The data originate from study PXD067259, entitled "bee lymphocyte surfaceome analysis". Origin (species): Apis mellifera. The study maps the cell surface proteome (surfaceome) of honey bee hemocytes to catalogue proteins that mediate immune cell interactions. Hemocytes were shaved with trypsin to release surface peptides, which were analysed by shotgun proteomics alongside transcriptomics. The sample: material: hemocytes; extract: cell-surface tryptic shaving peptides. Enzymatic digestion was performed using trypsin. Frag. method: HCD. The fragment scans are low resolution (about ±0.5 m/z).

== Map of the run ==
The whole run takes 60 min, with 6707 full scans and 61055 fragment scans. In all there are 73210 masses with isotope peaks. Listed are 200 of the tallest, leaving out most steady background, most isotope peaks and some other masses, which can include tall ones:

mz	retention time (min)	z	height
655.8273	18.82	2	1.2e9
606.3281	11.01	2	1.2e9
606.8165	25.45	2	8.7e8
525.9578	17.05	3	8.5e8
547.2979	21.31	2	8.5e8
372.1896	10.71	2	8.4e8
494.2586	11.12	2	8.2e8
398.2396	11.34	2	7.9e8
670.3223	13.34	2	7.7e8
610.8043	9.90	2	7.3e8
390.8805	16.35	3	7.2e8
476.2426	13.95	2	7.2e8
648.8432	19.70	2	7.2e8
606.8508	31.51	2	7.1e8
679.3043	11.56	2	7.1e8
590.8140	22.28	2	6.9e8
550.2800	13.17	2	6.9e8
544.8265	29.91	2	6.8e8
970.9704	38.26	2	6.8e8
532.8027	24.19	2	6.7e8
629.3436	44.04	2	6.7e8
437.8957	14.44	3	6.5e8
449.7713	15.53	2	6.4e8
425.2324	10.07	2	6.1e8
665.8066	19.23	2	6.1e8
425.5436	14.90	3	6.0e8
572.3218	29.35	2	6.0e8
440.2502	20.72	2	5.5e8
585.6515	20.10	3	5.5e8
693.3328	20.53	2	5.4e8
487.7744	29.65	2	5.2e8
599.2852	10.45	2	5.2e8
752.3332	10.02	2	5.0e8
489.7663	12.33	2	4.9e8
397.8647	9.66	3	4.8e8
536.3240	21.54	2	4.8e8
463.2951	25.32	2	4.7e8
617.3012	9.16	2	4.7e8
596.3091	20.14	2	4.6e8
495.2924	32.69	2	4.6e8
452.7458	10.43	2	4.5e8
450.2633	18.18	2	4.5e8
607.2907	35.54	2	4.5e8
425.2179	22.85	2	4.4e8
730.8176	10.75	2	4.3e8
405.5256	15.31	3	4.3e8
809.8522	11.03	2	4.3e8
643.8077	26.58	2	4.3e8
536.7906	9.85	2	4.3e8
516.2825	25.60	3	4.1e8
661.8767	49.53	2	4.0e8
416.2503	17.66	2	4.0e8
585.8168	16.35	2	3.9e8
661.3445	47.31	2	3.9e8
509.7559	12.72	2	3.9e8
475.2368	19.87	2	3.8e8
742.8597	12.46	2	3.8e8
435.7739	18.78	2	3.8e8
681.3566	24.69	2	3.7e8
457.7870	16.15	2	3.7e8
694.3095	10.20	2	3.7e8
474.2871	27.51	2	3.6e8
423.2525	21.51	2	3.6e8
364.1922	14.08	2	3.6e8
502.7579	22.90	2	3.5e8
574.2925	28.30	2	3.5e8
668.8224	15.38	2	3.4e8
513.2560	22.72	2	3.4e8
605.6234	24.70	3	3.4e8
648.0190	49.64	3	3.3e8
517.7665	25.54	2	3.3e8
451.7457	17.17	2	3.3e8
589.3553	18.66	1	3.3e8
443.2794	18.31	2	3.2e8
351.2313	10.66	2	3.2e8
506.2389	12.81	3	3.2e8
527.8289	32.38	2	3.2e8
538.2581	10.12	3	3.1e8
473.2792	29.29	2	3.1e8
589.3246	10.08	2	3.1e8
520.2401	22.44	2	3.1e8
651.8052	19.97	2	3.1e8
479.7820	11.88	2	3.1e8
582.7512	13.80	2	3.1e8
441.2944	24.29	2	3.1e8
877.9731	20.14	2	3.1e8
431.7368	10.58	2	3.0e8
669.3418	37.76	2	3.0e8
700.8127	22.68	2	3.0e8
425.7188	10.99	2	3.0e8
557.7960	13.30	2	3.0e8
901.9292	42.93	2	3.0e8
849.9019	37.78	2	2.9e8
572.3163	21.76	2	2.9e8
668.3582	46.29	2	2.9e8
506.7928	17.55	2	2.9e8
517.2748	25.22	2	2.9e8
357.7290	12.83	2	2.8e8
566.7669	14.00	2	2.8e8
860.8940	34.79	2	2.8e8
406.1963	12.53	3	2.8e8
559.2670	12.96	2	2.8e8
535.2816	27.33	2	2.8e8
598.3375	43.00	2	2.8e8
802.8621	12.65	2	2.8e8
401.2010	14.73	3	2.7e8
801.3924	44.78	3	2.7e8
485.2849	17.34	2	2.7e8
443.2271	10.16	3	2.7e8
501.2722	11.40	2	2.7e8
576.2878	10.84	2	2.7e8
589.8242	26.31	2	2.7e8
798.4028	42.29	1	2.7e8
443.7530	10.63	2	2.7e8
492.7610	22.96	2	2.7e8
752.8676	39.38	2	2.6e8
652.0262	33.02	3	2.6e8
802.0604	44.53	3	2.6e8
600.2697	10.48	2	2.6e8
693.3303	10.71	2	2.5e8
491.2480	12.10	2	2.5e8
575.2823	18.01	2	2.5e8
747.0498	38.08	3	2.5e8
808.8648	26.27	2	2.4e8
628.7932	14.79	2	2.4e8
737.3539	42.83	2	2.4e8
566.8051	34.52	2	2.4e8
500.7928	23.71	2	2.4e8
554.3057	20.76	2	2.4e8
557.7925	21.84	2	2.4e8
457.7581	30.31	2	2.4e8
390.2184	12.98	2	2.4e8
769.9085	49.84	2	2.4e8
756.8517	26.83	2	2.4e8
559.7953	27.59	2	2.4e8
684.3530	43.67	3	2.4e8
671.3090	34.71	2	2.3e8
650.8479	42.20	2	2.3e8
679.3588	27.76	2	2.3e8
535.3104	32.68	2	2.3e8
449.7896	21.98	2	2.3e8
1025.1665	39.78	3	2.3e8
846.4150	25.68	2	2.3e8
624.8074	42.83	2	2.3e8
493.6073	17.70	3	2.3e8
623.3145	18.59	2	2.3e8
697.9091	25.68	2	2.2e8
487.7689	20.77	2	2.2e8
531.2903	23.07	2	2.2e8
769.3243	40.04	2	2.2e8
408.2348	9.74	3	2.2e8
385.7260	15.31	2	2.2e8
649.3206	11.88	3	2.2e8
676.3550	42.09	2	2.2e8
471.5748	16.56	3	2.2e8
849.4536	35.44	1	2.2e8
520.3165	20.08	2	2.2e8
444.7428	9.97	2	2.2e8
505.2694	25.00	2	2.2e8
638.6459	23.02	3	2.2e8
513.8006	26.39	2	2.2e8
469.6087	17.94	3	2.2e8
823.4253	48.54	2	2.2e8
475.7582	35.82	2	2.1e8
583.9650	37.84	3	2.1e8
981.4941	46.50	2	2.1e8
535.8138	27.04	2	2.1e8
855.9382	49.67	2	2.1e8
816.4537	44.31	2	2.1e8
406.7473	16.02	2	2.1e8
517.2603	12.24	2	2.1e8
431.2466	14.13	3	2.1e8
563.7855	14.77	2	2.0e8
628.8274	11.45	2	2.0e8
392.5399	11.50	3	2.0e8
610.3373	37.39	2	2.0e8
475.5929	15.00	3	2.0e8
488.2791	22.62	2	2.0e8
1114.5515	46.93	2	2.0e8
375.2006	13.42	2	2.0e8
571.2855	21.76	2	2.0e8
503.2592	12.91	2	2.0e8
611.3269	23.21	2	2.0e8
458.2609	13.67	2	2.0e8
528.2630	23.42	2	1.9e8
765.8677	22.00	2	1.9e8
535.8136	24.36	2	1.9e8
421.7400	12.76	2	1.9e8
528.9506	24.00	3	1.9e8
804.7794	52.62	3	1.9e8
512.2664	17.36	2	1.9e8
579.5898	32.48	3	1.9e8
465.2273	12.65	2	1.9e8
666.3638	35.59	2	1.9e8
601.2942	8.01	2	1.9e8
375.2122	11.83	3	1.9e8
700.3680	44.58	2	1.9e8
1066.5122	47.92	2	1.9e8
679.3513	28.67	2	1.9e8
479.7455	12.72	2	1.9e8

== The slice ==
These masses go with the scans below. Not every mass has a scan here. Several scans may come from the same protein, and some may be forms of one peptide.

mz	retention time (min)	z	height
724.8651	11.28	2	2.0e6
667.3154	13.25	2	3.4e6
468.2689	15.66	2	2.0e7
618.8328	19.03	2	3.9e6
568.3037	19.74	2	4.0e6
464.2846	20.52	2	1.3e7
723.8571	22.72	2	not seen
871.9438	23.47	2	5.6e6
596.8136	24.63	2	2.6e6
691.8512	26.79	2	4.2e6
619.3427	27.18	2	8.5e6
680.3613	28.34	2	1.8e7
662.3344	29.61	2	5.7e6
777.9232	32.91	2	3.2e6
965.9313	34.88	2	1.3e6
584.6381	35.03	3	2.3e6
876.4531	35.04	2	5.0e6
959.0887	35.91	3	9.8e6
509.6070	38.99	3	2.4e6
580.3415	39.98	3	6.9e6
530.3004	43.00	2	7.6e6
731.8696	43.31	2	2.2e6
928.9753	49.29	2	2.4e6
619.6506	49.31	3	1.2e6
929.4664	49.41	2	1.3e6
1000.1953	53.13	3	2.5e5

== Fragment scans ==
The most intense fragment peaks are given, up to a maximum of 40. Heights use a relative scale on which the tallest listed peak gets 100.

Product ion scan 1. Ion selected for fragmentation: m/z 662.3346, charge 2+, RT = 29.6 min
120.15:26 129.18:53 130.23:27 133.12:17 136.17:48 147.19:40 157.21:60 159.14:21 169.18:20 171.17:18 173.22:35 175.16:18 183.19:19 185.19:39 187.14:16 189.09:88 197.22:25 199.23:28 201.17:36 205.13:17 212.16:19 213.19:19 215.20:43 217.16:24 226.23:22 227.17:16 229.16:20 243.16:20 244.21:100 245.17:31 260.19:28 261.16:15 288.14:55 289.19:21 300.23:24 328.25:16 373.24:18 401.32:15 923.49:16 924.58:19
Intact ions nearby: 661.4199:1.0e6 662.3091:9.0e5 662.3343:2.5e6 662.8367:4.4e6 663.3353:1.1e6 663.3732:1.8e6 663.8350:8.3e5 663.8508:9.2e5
Candidate: MGVLSDGSYGIPK
Estimated confidence: 90%
Peak annotations: 129.18 y1-H2O, 136.17 imm. Y, 147.19 y1, 171.17 b2-H2O, 189.09 b2, 226.23 y2-H2O, 244.21 y2, 260.19 a3, 288.14 b3, 373.24 a4, 401.32 b4, 923.49 y9

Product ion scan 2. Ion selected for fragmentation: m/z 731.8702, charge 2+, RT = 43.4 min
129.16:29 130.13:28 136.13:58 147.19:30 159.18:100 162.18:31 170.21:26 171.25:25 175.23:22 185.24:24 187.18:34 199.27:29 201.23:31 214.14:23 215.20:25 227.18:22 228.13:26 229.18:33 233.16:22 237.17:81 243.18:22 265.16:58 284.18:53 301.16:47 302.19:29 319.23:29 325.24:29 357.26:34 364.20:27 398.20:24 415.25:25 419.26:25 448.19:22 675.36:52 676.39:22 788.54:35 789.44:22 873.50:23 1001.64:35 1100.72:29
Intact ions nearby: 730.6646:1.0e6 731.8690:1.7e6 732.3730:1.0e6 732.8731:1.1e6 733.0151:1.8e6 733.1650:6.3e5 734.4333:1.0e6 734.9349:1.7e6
Candidate: WNNFIIGGLEGDK
Estimated confidence: 99%
Peak annotations: 129.16 y1-H2O, 147.19 y1, 284.18 b2-NH3, 301.16 b2, 319.23 y3, 398.20 b3-NH3, 415.25 b3, 448.19 y4, 675.36 y7 or b5, 788.54 y8, 789.44 y8+i

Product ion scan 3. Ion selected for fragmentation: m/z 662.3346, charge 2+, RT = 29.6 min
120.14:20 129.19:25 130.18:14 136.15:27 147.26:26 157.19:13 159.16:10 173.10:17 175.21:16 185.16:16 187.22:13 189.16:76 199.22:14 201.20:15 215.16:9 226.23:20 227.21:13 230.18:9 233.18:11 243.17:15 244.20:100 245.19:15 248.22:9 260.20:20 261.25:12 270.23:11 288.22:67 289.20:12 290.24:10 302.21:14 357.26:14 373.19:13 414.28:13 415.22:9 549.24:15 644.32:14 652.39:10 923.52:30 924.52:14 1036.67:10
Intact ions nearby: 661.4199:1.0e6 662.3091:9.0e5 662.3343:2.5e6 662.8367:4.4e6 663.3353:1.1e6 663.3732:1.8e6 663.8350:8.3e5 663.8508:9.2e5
Same precursor as scan 1 and at about the same time. Shared peaks include that scan's b2, b3, y1, y2 and y9.
Candidate: MGVLSDGSYGIPK
Estimated confidence: 99%
Peak annotations: 129.19 y1-H2O, 136.15 imm. Y, 147.26 y1, 189.16 b2, 226.23 y2-H2O, 244.20 y2, 260.20 a3, 270.23 b3-H2O, 288.22 b3, 357.26 y3, 414.28 y4, 923.52 y9, 924.52 y9+i, 1036.67 y10

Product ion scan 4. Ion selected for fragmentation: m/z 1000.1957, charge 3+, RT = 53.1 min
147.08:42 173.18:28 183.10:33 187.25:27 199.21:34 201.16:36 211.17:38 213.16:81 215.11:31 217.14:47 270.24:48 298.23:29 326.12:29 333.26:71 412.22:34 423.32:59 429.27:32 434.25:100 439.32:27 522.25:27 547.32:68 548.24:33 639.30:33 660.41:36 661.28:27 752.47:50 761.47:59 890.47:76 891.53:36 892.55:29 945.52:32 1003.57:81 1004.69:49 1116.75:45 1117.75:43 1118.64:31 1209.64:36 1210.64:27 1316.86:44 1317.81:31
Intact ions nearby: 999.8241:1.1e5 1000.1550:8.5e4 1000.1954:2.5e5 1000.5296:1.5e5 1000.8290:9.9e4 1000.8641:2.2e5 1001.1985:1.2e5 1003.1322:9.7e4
Candidate: TDPDPILNTLESADTVSLLLETILTGEK
Estimated confidence: 99%
Peak annotations: 147.08 y1, 217.14 b2, 333.26 y3, 429.27 b4, 434.25 y4, 547.32 y5, 548.24 y5+i, 639.30 b6, 660.41 y6, 752.47 b7, 761.47 y7, 890.47 y8, 891.53 y8+i, 1003.57 y9, 1004.69 y9+i, 1116.75 y10, 1209.64 b11, 1210.64 b11+i, 1316.86 y12, 1317.81 y12+i

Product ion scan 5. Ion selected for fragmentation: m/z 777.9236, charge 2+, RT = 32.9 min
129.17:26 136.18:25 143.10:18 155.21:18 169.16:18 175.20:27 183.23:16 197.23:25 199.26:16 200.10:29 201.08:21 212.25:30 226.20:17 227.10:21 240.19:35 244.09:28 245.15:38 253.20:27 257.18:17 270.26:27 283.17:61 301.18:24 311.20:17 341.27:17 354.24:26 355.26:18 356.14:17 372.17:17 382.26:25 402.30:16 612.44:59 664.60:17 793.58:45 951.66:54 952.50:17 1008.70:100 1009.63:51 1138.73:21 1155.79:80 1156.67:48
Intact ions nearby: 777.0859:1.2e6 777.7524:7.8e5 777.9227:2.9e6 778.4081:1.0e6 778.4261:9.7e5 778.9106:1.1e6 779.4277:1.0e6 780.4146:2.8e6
Candidate: AAGTVFGPNQPINLR
Estimated confidence: 99%
Peak annotations: 143.10 b2, 175.20 y1, 200.10 b3, 270.26 y2-H2O, 283.17 b4-H2O, 301.18 b4, 382.26 b5-H2O, 402.30 y3, 612.44 y5, 951.66 y8, 952.50 y8+i, 1008.70 y9, 1009.63 y9+i, 1138.73 y10-NH3, 1155.79 y10, 1156.67 y10+i

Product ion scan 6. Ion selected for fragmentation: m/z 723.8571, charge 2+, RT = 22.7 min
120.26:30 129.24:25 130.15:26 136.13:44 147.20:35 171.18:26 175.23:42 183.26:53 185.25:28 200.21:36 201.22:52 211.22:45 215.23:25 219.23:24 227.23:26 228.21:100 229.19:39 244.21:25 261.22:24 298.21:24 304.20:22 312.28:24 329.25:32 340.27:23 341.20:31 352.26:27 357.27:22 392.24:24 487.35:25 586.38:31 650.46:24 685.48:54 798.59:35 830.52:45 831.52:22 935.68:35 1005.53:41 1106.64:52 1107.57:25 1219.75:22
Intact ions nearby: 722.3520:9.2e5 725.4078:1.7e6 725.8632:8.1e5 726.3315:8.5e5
Candidate: LNITSNELEEER
Estimated confidence: 90%
Peak annotations: 175.23 y1, 200.21 a2, 211.22 b2-NH3, 228.21 b2, 304.20 y2, 341.20 b3, 1005.53 y8, 1106.64 y9, 1107.57 y9+i, 1219.75 y10

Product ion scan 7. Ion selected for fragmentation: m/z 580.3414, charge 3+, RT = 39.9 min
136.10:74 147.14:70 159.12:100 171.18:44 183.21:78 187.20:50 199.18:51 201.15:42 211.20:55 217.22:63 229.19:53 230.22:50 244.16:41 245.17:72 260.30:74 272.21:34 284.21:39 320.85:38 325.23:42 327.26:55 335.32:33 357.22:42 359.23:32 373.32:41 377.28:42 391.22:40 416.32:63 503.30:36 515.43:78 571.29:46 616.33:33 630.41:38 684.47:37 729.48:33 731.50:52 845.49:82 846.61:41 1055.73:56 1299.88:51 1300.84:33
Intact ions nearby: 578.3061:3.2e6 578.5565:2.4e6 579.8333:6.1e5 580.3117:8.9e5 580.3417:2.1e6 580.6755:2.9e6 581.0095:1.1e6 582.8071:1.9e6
Candidate: IPTKPFPLNTDVGVLK
Estimated confidence: 99%
Peak annotations: 147.14 y1, 183.21 a2, 211.20 b2, 260.30 y2, 284.21 a3, 359.23 y3, 391.22 b7²⁺, 416.32 y4, 515.43 y5, 630.41 y6, 684.47 b6, 731.50 y7, 845.49 y8, 846.61 y8+i, 1055.73 y10, 1299.88 y12, 1300.84 y12+i

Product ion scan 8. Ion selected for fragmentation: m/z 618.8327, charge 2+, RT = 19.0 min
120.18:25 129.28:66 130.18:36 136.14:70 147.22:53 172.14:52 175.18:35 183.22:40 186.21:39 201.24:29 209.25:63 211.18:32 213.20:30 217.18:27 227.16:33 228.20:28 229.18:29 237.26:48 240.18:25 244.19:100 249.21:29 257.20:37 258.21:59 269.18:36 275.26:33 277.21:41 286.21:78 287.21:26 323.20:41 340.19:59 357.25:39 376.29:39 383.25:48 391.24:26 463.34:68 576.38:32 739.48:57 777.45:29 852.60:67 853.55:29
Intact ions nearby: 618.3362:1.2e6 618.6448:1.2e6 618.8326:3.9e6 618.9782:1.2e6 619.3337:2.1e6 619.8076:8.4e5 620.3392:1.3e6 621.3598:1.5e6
Candidate: GNNVLYISTQK
Estimated confidence: 99%
Peak annotations: 136.14 imm. Y, 147.22 y1, 172.14 b2, 257.20 y2-H2O, 258.21 a3, 269.18 b3-NH3, 275.26 y2, 286.21 b3, 376.29 y3, 463.34 y4, 576.38 y5, 739.48 y6, 852.60 y7, 853.55 y7+i

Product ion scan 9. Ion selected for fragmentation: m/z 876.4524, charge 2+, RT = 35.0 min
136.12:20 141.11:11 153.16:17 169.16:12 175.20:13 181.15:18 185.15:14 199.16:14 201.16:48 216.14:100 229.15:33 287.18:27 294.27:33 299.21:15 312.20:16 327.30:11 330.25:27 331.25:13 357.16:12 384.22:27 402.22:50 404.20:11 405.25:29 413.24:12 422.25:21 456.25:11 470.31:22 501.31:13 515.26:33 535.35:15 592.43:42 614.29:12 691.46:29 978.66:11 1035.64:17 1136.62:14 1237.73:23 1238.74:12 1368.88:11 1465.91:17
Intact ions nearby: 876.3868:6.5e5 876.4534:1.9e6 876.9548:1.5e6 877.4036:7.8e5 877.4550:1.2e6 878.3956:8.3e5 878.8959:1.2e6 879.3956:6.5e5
Candidate: SQAPMTTGTSVVGIQFK
Estimated confidence: 99%
Peak annotations: 199.16 b2-NH3, 216.14 b2, 287.18 b3, 294.27 y2, 384.22 b4, 404.20 y3-H2O, 405.25 y3-NH3, 422.25 y3, 515.26 b5, 535.35 y4, 592.43 y5, 691.46 y6, 978.66 y9, 1035.64 y10, 1136.62 y11, 1237.73 y12, 1238.74 y12+i, 1368.88 y13, 1465.91 y14

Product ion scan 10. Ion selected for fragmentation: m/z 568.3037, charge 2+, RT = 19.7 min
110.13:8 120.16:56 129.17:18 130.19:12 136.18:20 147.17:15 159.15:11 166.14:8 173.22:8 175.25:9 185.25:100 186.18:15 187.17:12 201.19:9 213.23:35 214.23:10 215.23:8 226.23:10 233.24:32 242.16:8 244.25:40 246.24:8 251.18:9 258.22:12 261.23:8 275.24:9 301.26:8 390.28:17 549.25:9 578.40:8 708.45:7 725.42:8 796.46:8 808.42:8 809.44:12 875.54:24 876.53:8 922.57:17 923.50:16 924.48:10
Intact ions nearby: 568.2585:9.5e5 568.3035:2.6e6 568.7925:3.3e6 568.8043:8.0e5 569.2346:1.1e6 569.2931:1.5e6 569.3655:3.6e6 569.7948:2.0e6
Relative to scan 1, the neutral mass is about 188.06 Da lighter. Recurring here: scan 1's y1 and y2. Moved by the same mass: scan 1's b4 to 213.23 (b2 here).
Candidate: VLSDGSYGIPK
Estimated confidence: 75%
Peak annotations: 129.17 y1-H2O, 136.18 imm. Y, 147.17 y1, 185.25 a2, 213.23 b2, 226.23 y2-H2O, 244.25 y2

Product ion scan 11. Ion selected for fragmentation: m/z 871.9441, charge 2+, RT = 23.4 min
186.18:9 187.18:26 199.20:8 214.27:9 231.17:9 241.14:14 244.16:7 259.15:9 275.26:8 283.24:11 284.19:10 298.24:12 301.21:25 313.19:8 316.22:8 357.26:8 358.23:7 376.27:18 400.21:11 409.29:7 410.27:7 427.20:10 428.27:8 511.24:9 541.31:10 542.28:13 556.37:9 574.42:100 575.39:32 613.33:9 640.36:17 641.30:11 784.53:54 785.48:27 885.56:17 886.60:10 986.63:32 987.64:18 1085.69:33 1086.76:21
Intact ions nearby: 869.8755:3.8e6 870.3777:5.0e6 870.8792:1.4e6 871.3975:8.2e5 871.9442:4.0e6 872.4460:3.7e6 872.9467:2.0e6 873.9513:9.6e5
Candidate: EEGENVVTTPLPTTGAK
Estimated confidence: 99%
Peak annotations: 231.17 a2, 241.14 b2-H2O, 259.15 b2, 275.26 y3, 298.24 b3-H2O, 316.22 b3, 376.27 y4, 427.20 b4-H2O, 541.31 b5-H2O, 542.28 b5-NH3, 556.37 y6-H2O, 574.42 y6, 575.39 y6+i, 640.36 b6-H2O, 784.53 y8, 785.48 y8+i, 885.56 y9, 886.60 y9+i, 986.63 y10, 987.64 y10+i, 1085.69 y11, 1086.76 y11+i

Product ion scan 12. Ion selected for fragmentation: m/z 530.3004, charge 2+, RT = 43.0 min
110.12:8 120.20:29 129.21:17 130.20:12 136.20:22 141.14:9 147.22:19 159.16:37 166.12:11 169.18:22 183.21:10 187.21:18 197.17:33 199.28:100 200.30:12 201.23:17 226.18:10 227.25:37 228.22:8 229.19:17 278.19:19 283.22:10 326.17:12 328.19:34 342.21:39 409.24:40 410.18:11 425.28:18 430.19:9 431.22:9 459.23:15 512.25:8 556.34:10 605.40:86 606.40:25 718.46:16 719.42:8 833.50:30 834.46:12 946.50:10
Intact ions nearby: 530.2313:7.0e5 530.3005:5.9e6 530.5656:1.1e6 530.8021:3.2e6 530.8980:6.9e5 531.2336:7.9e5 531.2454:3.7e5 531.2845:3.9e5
Candidate: LLDIPVMMK
Estimated confidence: 99%
Peak annotations: 129.21 y1-H2O, 147.22 y1, 199.28 a2, 227.25 b2, 278.19 y2, 342.21 b3, 409.24 y3, 410.18 y3+i, 605.40 y5, 606.40 y5+i, 718.46 y6, 719.42 y6+i, 833.50 y7, 834.46 y7+i, 946.50 y8

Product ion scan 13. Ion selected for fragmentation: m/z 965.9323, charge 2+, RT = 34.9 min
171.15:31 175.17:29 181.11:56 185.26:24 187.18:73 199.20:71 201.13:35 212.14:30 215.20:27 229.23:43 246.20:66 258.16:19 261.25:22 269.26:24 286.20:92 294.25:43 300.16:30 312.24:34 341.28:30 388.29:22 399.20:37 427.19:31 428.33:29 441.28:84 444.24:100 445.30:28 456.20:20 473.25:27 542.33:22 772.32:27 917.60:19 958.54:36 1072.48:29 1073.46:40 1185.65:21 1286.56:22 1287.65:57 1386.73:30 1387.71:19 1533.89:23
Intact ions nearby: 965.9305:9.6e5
Candidate: NPGFGNSYGSSGNFTPTLN
Estimated confidence: 90%
Peak annotations: 212.14 b2, 246.20 y2, 269.26 b3, 388.29 a4, 399.20 b4-NH3, 444.24 y4, 456.20 b5-NH3, 473.25 b5, 1386.73 b14, 1387.71 b14+i

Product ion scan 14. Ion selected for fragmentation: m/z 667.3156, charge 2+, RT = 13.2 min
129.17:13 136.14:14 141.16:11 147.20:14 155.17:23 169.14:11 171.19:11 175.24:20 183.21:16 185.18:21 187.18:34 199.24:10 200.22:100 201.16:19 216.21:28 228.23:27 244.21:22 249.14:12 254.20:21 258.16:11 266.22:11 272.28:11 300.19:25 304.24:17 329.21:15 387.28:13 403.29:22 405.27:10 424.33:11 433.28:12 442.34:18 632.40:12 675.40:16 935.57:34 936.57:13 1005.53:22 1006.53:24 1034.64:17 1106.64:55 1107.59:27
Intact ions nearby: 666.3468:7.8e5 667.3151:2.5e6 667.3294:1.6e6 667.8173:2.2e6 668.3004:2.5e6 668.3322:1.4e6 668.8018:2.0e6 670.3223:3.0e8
Against scan 6, the neutral mass is about 113.08 Da lighter. The peaks in common include scan 6's y1, y2, y8 and y9. Moved by the same mass: scan 6's b3 to 228.23 (b2 here).
Candidate: NITSNELEEER
Estimated confidence: 99%
Peak annotations: 175.24 y1, 200.22 a2, 228.23 b2, 304.24 y2, 329.21 b3, 433.28 y3, 675.40 y5, 1005.53 y8, 1106.64 y9, 1107.59 y9+i

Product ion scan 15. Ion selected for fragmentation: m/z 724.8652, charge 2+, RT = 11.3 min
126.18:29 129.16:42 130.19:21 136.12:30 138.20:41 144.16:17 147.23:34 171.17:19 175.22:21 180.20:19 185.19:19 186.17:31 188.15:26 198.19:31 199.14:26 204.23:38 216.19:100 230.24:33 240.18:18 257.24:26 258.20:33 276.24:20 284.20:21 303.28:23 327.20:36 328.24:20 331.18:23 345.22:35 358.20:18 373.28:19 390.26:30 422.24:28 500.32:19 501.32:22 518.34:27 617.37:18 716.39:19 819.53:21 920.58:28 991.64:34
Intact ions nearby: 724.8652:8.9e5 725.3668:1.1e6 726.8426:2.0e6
Candidate: NTELATTTVQNEK
Estimated confidence: 99%
Peak annotations: 129.16 y1-H2O, 147.23 y1, 188.15 a2, 198.19 b2-H2O, 216.19 b2, 258.20 y2-H2O, 276.24 y2, 327.20 b3-H2O, 345.22 b3, 373.28 y3-NH3, 390.26 y3, 500.32 y4-H2O, 501.32 a5 or y4-NH3, 518.34 y4, 617.37 y5, 819.53 y7, 920.58 y8, 991.64 y9

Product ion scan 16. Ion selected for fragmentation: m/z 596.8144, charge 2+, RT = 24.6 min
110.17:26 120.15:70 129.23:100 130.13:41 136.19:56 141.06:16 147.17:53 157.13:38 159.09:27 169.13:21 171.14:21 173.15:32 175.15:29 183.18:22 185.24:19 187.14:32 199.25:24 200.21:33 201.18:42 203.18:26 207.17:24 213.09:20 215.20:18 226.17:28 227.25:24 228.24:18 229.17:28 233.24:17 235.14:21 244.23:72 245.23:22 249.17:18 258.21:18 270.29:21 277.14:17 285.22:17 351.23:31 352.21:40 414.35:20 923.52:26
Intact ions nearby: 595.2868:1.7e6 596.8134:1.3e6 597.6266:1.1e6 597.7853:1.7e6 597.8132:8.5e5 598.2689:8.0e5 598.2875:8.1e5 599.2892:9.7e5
Relative to scan 1, this peptide measures about 131.04 Da lighter. The peaks in common include scan 1's y1, y2 and y9. Shifted by that mass: scan 1's b3 to 157.13 (b2 here), b4 to 270.29 (b3 here).
Candidate: GVLSDGSYGIPK
Estimated confidence: 90%
Peak annotations: 129.23 a2, 136.19 imm. Y, 147.17 y1, 157.13 b2, 226.17 y2-H2O, 244.23 y2, 270.29 b3, 414.35 y4, 923.52 y9

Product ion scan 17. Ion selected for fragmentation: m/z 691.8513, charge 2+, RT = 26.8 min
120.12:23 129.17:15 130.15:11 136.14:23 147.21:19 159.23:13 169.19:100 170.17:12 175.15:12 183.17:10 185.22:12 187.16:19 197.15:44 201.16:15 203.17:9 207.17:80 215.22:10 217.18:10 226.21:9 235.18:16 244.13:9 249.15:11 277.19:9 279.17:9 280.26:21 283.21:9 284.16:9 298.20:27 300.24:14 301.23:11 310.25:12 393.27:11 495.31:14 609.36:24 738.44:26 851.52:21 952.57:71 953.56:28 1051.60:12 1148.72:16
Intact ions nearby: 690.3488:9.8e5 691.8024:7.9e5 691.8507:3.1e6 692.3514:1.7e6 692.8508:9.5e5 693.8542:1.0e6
Candidate: SFPVTIENGQYK
Estimated confidence: 99%
Peak annotations: 120.12 imm. F, 129.17 y1-H2O, 136.14 imm. Y, 147.21 y1, 207.17 a2, 217.18 b2-H2O, 235.18 b2, 310.25 y2, 495.31 y4, 609.36 y5, 738.44 y6, 851.52 y7, 952.57 y8, 953.56 y8+i, 1051.60 y9, 1148.72 y10

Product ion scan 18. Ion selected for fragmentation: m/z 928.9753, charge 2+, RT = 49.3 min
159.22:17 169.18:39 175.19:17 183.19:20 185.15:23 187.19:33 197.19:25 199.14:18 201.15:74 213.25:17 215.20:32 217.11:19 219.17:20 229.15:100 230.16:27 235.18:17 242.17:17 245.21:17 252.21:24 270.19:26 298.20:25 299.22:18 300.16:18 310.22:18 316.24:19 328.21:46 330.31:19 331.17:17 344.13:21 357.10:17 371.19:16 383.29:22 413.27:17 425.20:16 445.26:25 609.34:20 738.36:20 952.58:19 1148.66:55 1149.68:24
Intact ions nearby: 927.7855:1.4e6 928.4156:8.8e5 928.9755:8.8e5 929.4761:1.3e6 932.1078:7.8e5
Against scan 17, the neutral mass is about 474.25 Da heavier. Shared peaks include that scan's y5, y6, y8 and y10.
Candidate: DIVFSFPVTIENGQYK
Estimated confidence: 90%
Peak annotations: 201.15 a2, 229.15 b2, 310.22 y2 or b3-H2O, 328.21 b3, 609.34 y5, 738.36 y6, 952.58 y8, 1148.66 y10, 1149.68 y10+i

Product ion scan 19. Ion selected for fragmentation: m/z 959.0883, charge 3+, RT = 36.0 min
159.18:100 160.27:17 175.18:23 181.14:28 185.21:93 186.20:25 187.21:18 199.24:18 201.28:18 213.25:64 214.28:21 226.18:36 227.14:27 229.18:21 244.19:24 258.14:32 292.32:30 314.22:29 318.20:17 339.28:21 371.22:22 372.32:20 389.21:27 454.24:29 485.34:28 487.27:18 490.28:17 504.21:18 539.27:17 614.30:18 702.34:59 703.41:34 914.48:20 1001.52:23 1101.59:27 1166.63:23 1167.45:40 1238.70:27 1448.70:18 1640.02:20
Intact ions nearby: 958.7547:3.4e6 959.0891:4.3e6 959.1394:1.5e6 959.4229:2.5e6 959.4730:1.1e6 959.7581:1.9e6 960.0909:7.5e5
Candidate: unassigned

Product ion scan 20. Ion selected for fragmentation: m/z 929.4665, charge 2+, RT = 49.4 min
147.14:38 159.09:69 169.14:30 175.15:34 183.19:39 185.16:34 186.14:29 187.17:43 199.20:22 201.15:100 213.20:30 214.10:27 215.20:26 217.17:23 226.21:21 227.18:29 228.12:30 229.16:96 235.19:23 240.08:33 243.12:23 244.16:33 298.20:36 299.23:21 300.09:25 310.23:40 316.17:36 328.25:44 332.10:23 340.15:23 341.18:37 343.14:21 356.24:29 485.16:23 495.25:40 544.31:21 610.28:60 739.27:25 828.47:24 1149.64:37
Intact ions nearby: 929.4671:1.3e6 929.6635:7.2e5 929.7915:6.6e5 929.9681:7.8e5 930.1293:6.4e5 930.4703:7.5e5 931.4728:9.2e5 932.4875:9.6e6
Relative to scan 17, this peptide measures about 475.23 Da heavier. The peaks in common include scan 17's y1, y2 and y4.
Candidate: DIVFSFPVTIEN(+0.98)GQYK
Estimated confidence: 99%
Peak annotations: 147.14 y1, 201.15 a2, 229.16 b2, 300.09 a3, 310.23 y2, 328.25 b3, 495.25 y4, 544.31 b5-H2O, 610.28 y5, 739.27 y6, 1149.64 y10

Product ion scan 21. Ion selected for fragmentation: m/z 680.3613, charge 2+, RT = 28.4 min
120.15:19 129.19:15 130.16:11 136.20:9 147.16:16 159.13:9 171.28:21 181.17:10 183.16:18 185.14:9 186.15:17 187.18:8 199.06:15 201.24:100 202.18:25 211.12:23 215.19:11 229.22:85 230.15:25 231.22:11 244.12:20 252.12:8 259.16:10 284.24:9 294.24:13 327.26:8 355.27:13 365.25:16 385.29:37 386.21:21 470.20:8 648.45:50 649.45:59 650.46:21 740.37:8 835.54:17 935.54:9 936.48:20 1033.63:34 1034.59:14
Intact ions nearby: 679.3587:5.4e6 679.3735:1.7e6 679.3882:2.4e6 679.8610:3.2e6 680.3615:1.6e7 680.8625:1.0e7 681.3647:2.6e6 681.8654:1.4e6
Candidate: EVVPTADPSVAFK
Estimated confidence: 99%
Peak annotations: 120.15 imm. F, 129.19 y1-H2O, 147.16 y1, 201.24 a2, 211.12 b2-H2O, 229.22 b2, 294.24 y2, 365.25 y3, 648.45 y6, 935.54 y9

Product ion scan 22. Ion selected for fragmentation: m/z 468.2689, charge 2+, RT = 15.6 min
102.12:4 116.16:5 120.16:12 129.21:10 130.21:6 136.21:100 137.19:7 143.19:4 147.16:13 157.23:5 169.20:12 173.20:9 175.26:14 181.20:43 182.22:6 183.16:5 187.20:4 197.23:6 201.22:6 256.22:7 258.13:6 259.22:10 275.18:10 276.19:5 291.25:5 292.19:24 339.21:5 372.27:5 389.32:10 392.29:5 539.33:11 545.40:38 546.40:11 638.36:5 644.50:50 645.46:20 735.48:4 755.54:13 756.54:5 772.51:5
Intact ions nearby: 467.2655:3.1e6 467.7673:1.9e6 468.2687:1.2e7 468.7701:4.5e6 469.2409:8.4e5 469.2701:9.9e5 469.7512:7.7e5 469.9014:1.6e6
Candidate: YQVGVITR
Estimated confidence: 99%
Peak annotations: 157.23 y1-H2O, 175.26 y1, 258.13 y2-H2O, 259.22 y2-NH3, 275.18 b2-NH3, 276.19 y2, 292.19 b2, 372.27 y3-NH3, 389.32 y3, 545.40 y5, 546.40 y5+i, 644.50 y6, 645.46 y6+i, 755.54 y7-NH3, 756.54 y7-NH3+i, 772.51 y7

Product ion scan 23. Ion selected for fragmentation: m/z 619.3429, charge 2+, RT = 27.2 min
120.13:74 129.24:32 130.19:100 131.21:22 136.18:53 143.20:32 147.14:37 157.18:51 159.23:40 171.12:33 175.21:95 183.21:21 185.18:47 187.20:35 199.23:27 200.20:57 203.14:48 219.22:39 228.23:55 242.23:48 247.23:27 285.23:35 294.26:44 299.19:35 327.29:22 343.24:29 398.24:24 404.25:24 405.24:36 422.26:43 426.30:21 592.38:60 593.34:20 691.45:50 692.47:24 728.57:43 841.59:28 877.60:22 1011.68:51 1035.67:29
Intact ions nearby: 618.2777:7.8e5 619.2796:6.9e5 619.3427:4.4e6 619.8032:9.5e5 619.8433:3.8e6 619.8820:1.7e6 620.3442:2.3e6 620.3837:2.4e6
Relative to scan 9, the neutral mass is about 514.22 Da lighter. Shared peaks include that scan's y2, y3, y5, y6 and y10.
Candidate: TTGTSVVGIQFK
Estimated confidence: 99%
Peak annotations: 120.13 imm. F, 147.14 y1, 175.21 a2, 185.18 b2-H2O, 203.14 b2, 242.23 b3-H2O, 294.26 y2, 343.24 b4-H2O, 404.25 y3-H2O, 422.26 y3, 592.38 y5, 593.34 y5+i, 691.45 y6, 692.47 y6+i, 877.60 y8, 1035.67 y10

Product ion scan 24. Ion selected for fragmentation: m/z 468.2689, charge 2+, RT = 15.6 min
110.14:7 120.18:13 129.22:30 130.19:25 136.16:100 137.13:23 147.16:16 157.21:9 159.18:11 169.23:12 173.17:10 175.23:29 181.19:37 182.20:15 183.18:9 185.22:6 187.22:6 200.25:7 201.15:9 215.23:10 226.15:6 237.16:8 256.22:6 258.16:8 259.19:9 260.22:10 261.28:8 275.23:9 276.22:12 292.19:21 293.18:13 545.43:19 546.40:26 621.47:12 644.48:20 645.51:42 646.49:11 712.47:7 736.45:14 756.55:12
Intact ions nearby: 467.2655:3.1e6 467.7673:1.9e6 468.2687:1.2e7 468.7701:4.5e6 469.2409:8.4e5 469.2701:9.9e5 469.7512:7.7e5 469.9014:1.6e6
The same precursor as scan 22 and at about the same time. Recurring here: scan 22's b2, y1, y2, y5 and y6.
Candidate: YQVGVITR
Estimated confidence: 98%
Peak annotations: 157.21 y1-H2O, 175.23 y1, 258.16 y2-H2O, 259.19 y2-NH3, 275.23 b2-NH3, 276.22 y2, 292.19 b2, 545.43 y5, 644.48 y6

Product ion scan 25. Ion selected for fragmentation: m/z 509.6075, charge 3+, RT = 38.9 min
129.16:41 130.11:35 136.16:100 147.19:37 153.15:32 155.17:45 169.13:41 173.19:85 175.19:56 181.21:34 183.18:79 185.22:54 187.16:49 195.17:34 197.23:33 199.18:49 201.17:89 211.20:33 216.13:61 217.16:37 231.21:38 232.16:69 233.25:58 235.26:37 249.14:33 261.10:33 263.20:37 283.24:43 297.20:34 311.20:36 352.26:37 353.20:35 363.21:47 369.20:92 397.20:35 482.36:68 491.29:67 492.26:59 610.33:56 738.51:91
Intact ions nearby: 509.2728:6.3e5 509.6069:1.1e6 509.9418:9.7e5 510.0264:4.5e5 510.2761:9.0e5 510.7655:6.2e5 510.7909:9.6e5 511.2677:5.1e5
Candidate: EALSQFIQQIHGR
Estimated confidence: 99%
Peak annotations: 173.19 a2, 175.19 y1, 201.17 b2, 232.16 y2, 369.20 y3, 482.36 y4, 610.33 y5, 738.51 y6

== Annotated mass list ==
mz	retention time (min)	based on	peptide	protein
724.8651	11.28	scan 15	NTELATTTVQNEK	Serine/threonine-protein phosphatase 6 regulatory subunit 3 isoform X1 (A0A7M7GTI9)
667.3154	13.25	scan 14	NITSNELEEER	Malate dehydrogenase (A0A7D5H8A8)
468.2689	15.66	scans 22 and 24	YQVGVITR	Proteasome subunit beta (A0A7M7R717)
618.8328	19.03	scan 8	GNNVLYISTQK	U6 snRNA-associated Sm-like protein LSm6 (A0A7M7LIF5)
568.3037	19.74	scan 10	VLSDGSYGIPK (uncertain)	Malate dehydrogenase (A0A7D5H8A8), if the peptide is right
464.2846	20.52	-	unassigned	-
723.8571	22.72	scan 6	LNITSNELEEER	Malate dehydrogenase (A0A7D5H8A8)
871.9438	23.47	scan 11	EEGENVVTTPLPTTGAK	Coatomer subunit delta (A0A7M7TFV7)
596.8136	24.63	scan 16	GVLSDGSYGIPK	Malate dehydrogenase (A0A7D5H8A8)
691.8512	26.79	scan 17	SFPVTIENGQYK	Malate dehydrogenase (A0A7D5H8A8)
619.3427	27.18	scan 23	TTGTSVVGIQFK	Proteasome subunit beta (A0A7M7R717)
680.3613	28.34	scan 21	EVVPTADPSVAFK	Malate dehydrogenase (A0A7D5H8A8)
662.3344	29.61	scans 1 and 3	MGVLSDGSYGIPK	Malate dehydrogenase (A0A7D5H8A8)
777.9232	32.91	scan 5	AAGTVFGPNQPINLR	Malate dehydrogenase (A0A7D5H8A8)
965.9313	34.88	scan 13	NPGFGNSYGSSGNFTPTLN	Coatomer subunit delta (A0A7M7TFV7)
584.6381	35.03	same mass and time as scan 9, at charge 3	SQAPMTTGTSVVGIQFK	Proteasome subunit beta (A0A7M7R717)
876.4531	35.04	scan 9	SQAPMTTGTSVVGIQFK	Proteasome subunit beta (A0A7M7R717)
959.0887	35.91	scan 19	unassigned	-
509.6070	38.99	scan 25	EALSQFIQQIHGR	U6 snRNA-associated Sm-like protein LSm6 (A0A7M7LIF5)
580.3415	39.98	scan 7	IPTKPFPLNTDVGVLK	Coatomer subunit delta (A0A7M7TFV7)
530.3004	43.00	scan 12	LLDIPVMMK	Malate dehydrogenase (A0A7D5H8A8)
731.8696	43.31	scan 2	WNNFIIGGLEGDK	Proteasome subunit beta (A0A7M7R717)
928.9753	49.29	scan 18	DIVFSFPVTIENGQYK	Malate dehydrogenase (A0A7D5H8A8)
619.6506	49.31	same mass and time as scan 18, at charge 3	DIVFSFPVTIENGQYK	Malate dehydrogenase (A0A7D5H8A8)
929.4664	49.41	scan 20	DIVFSFPVTIEN(+0.98)GQYK	Malate dehydrogenase (A0A7D5H8A8)
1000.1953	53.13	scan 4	TDPDPILNTLESADTVSLLLETILTGEK	Serine/threonine-protein phosphatase 6 regulatory subunit 3 isoform X1 (A0A7M7GTI9)

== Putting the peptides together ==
- Scans 1, 3, 5, 6, 12, 14, 16, 17, 18, 20 and 21: 9 peptides of Malate dehydrogenase (A0A7D5H8A8). These scans cover residues 25-48, 67-79, 269-297 and 312-323 of its 333 residues. Scan 10 may belong here too.
- Scans 2, 9, 22, 23 and 24: 4 peptides of Proteasome subunit beta (411520, A0A7M7R717). These scans cover residues 53-69, 159-171 and 239-246 of its 267 residues.
- Scans 4 and 15: 2 peptides of Serine/threonine-protein phosphatase 6 regulatory subunit 3 isoform X1 (551486, A0A7M7GTI9). These scans cover residues 243-270 and 819-831 of its 856 residues.
- Scans 7, 11 and 13: 3 peptides of Coatomer subunit delta (552346, A0A7M7TFV7). These scans cover residues 181-199, 247-263 and 351-366 of its 515 residues.
- Scans 8 and 25: 2 peptides of U6 snRNA-associated Sm-like protein LSm6 (725947, A0A7M7LIF5). These scans cover residues 5-17 and 66-76 of its 79 residues.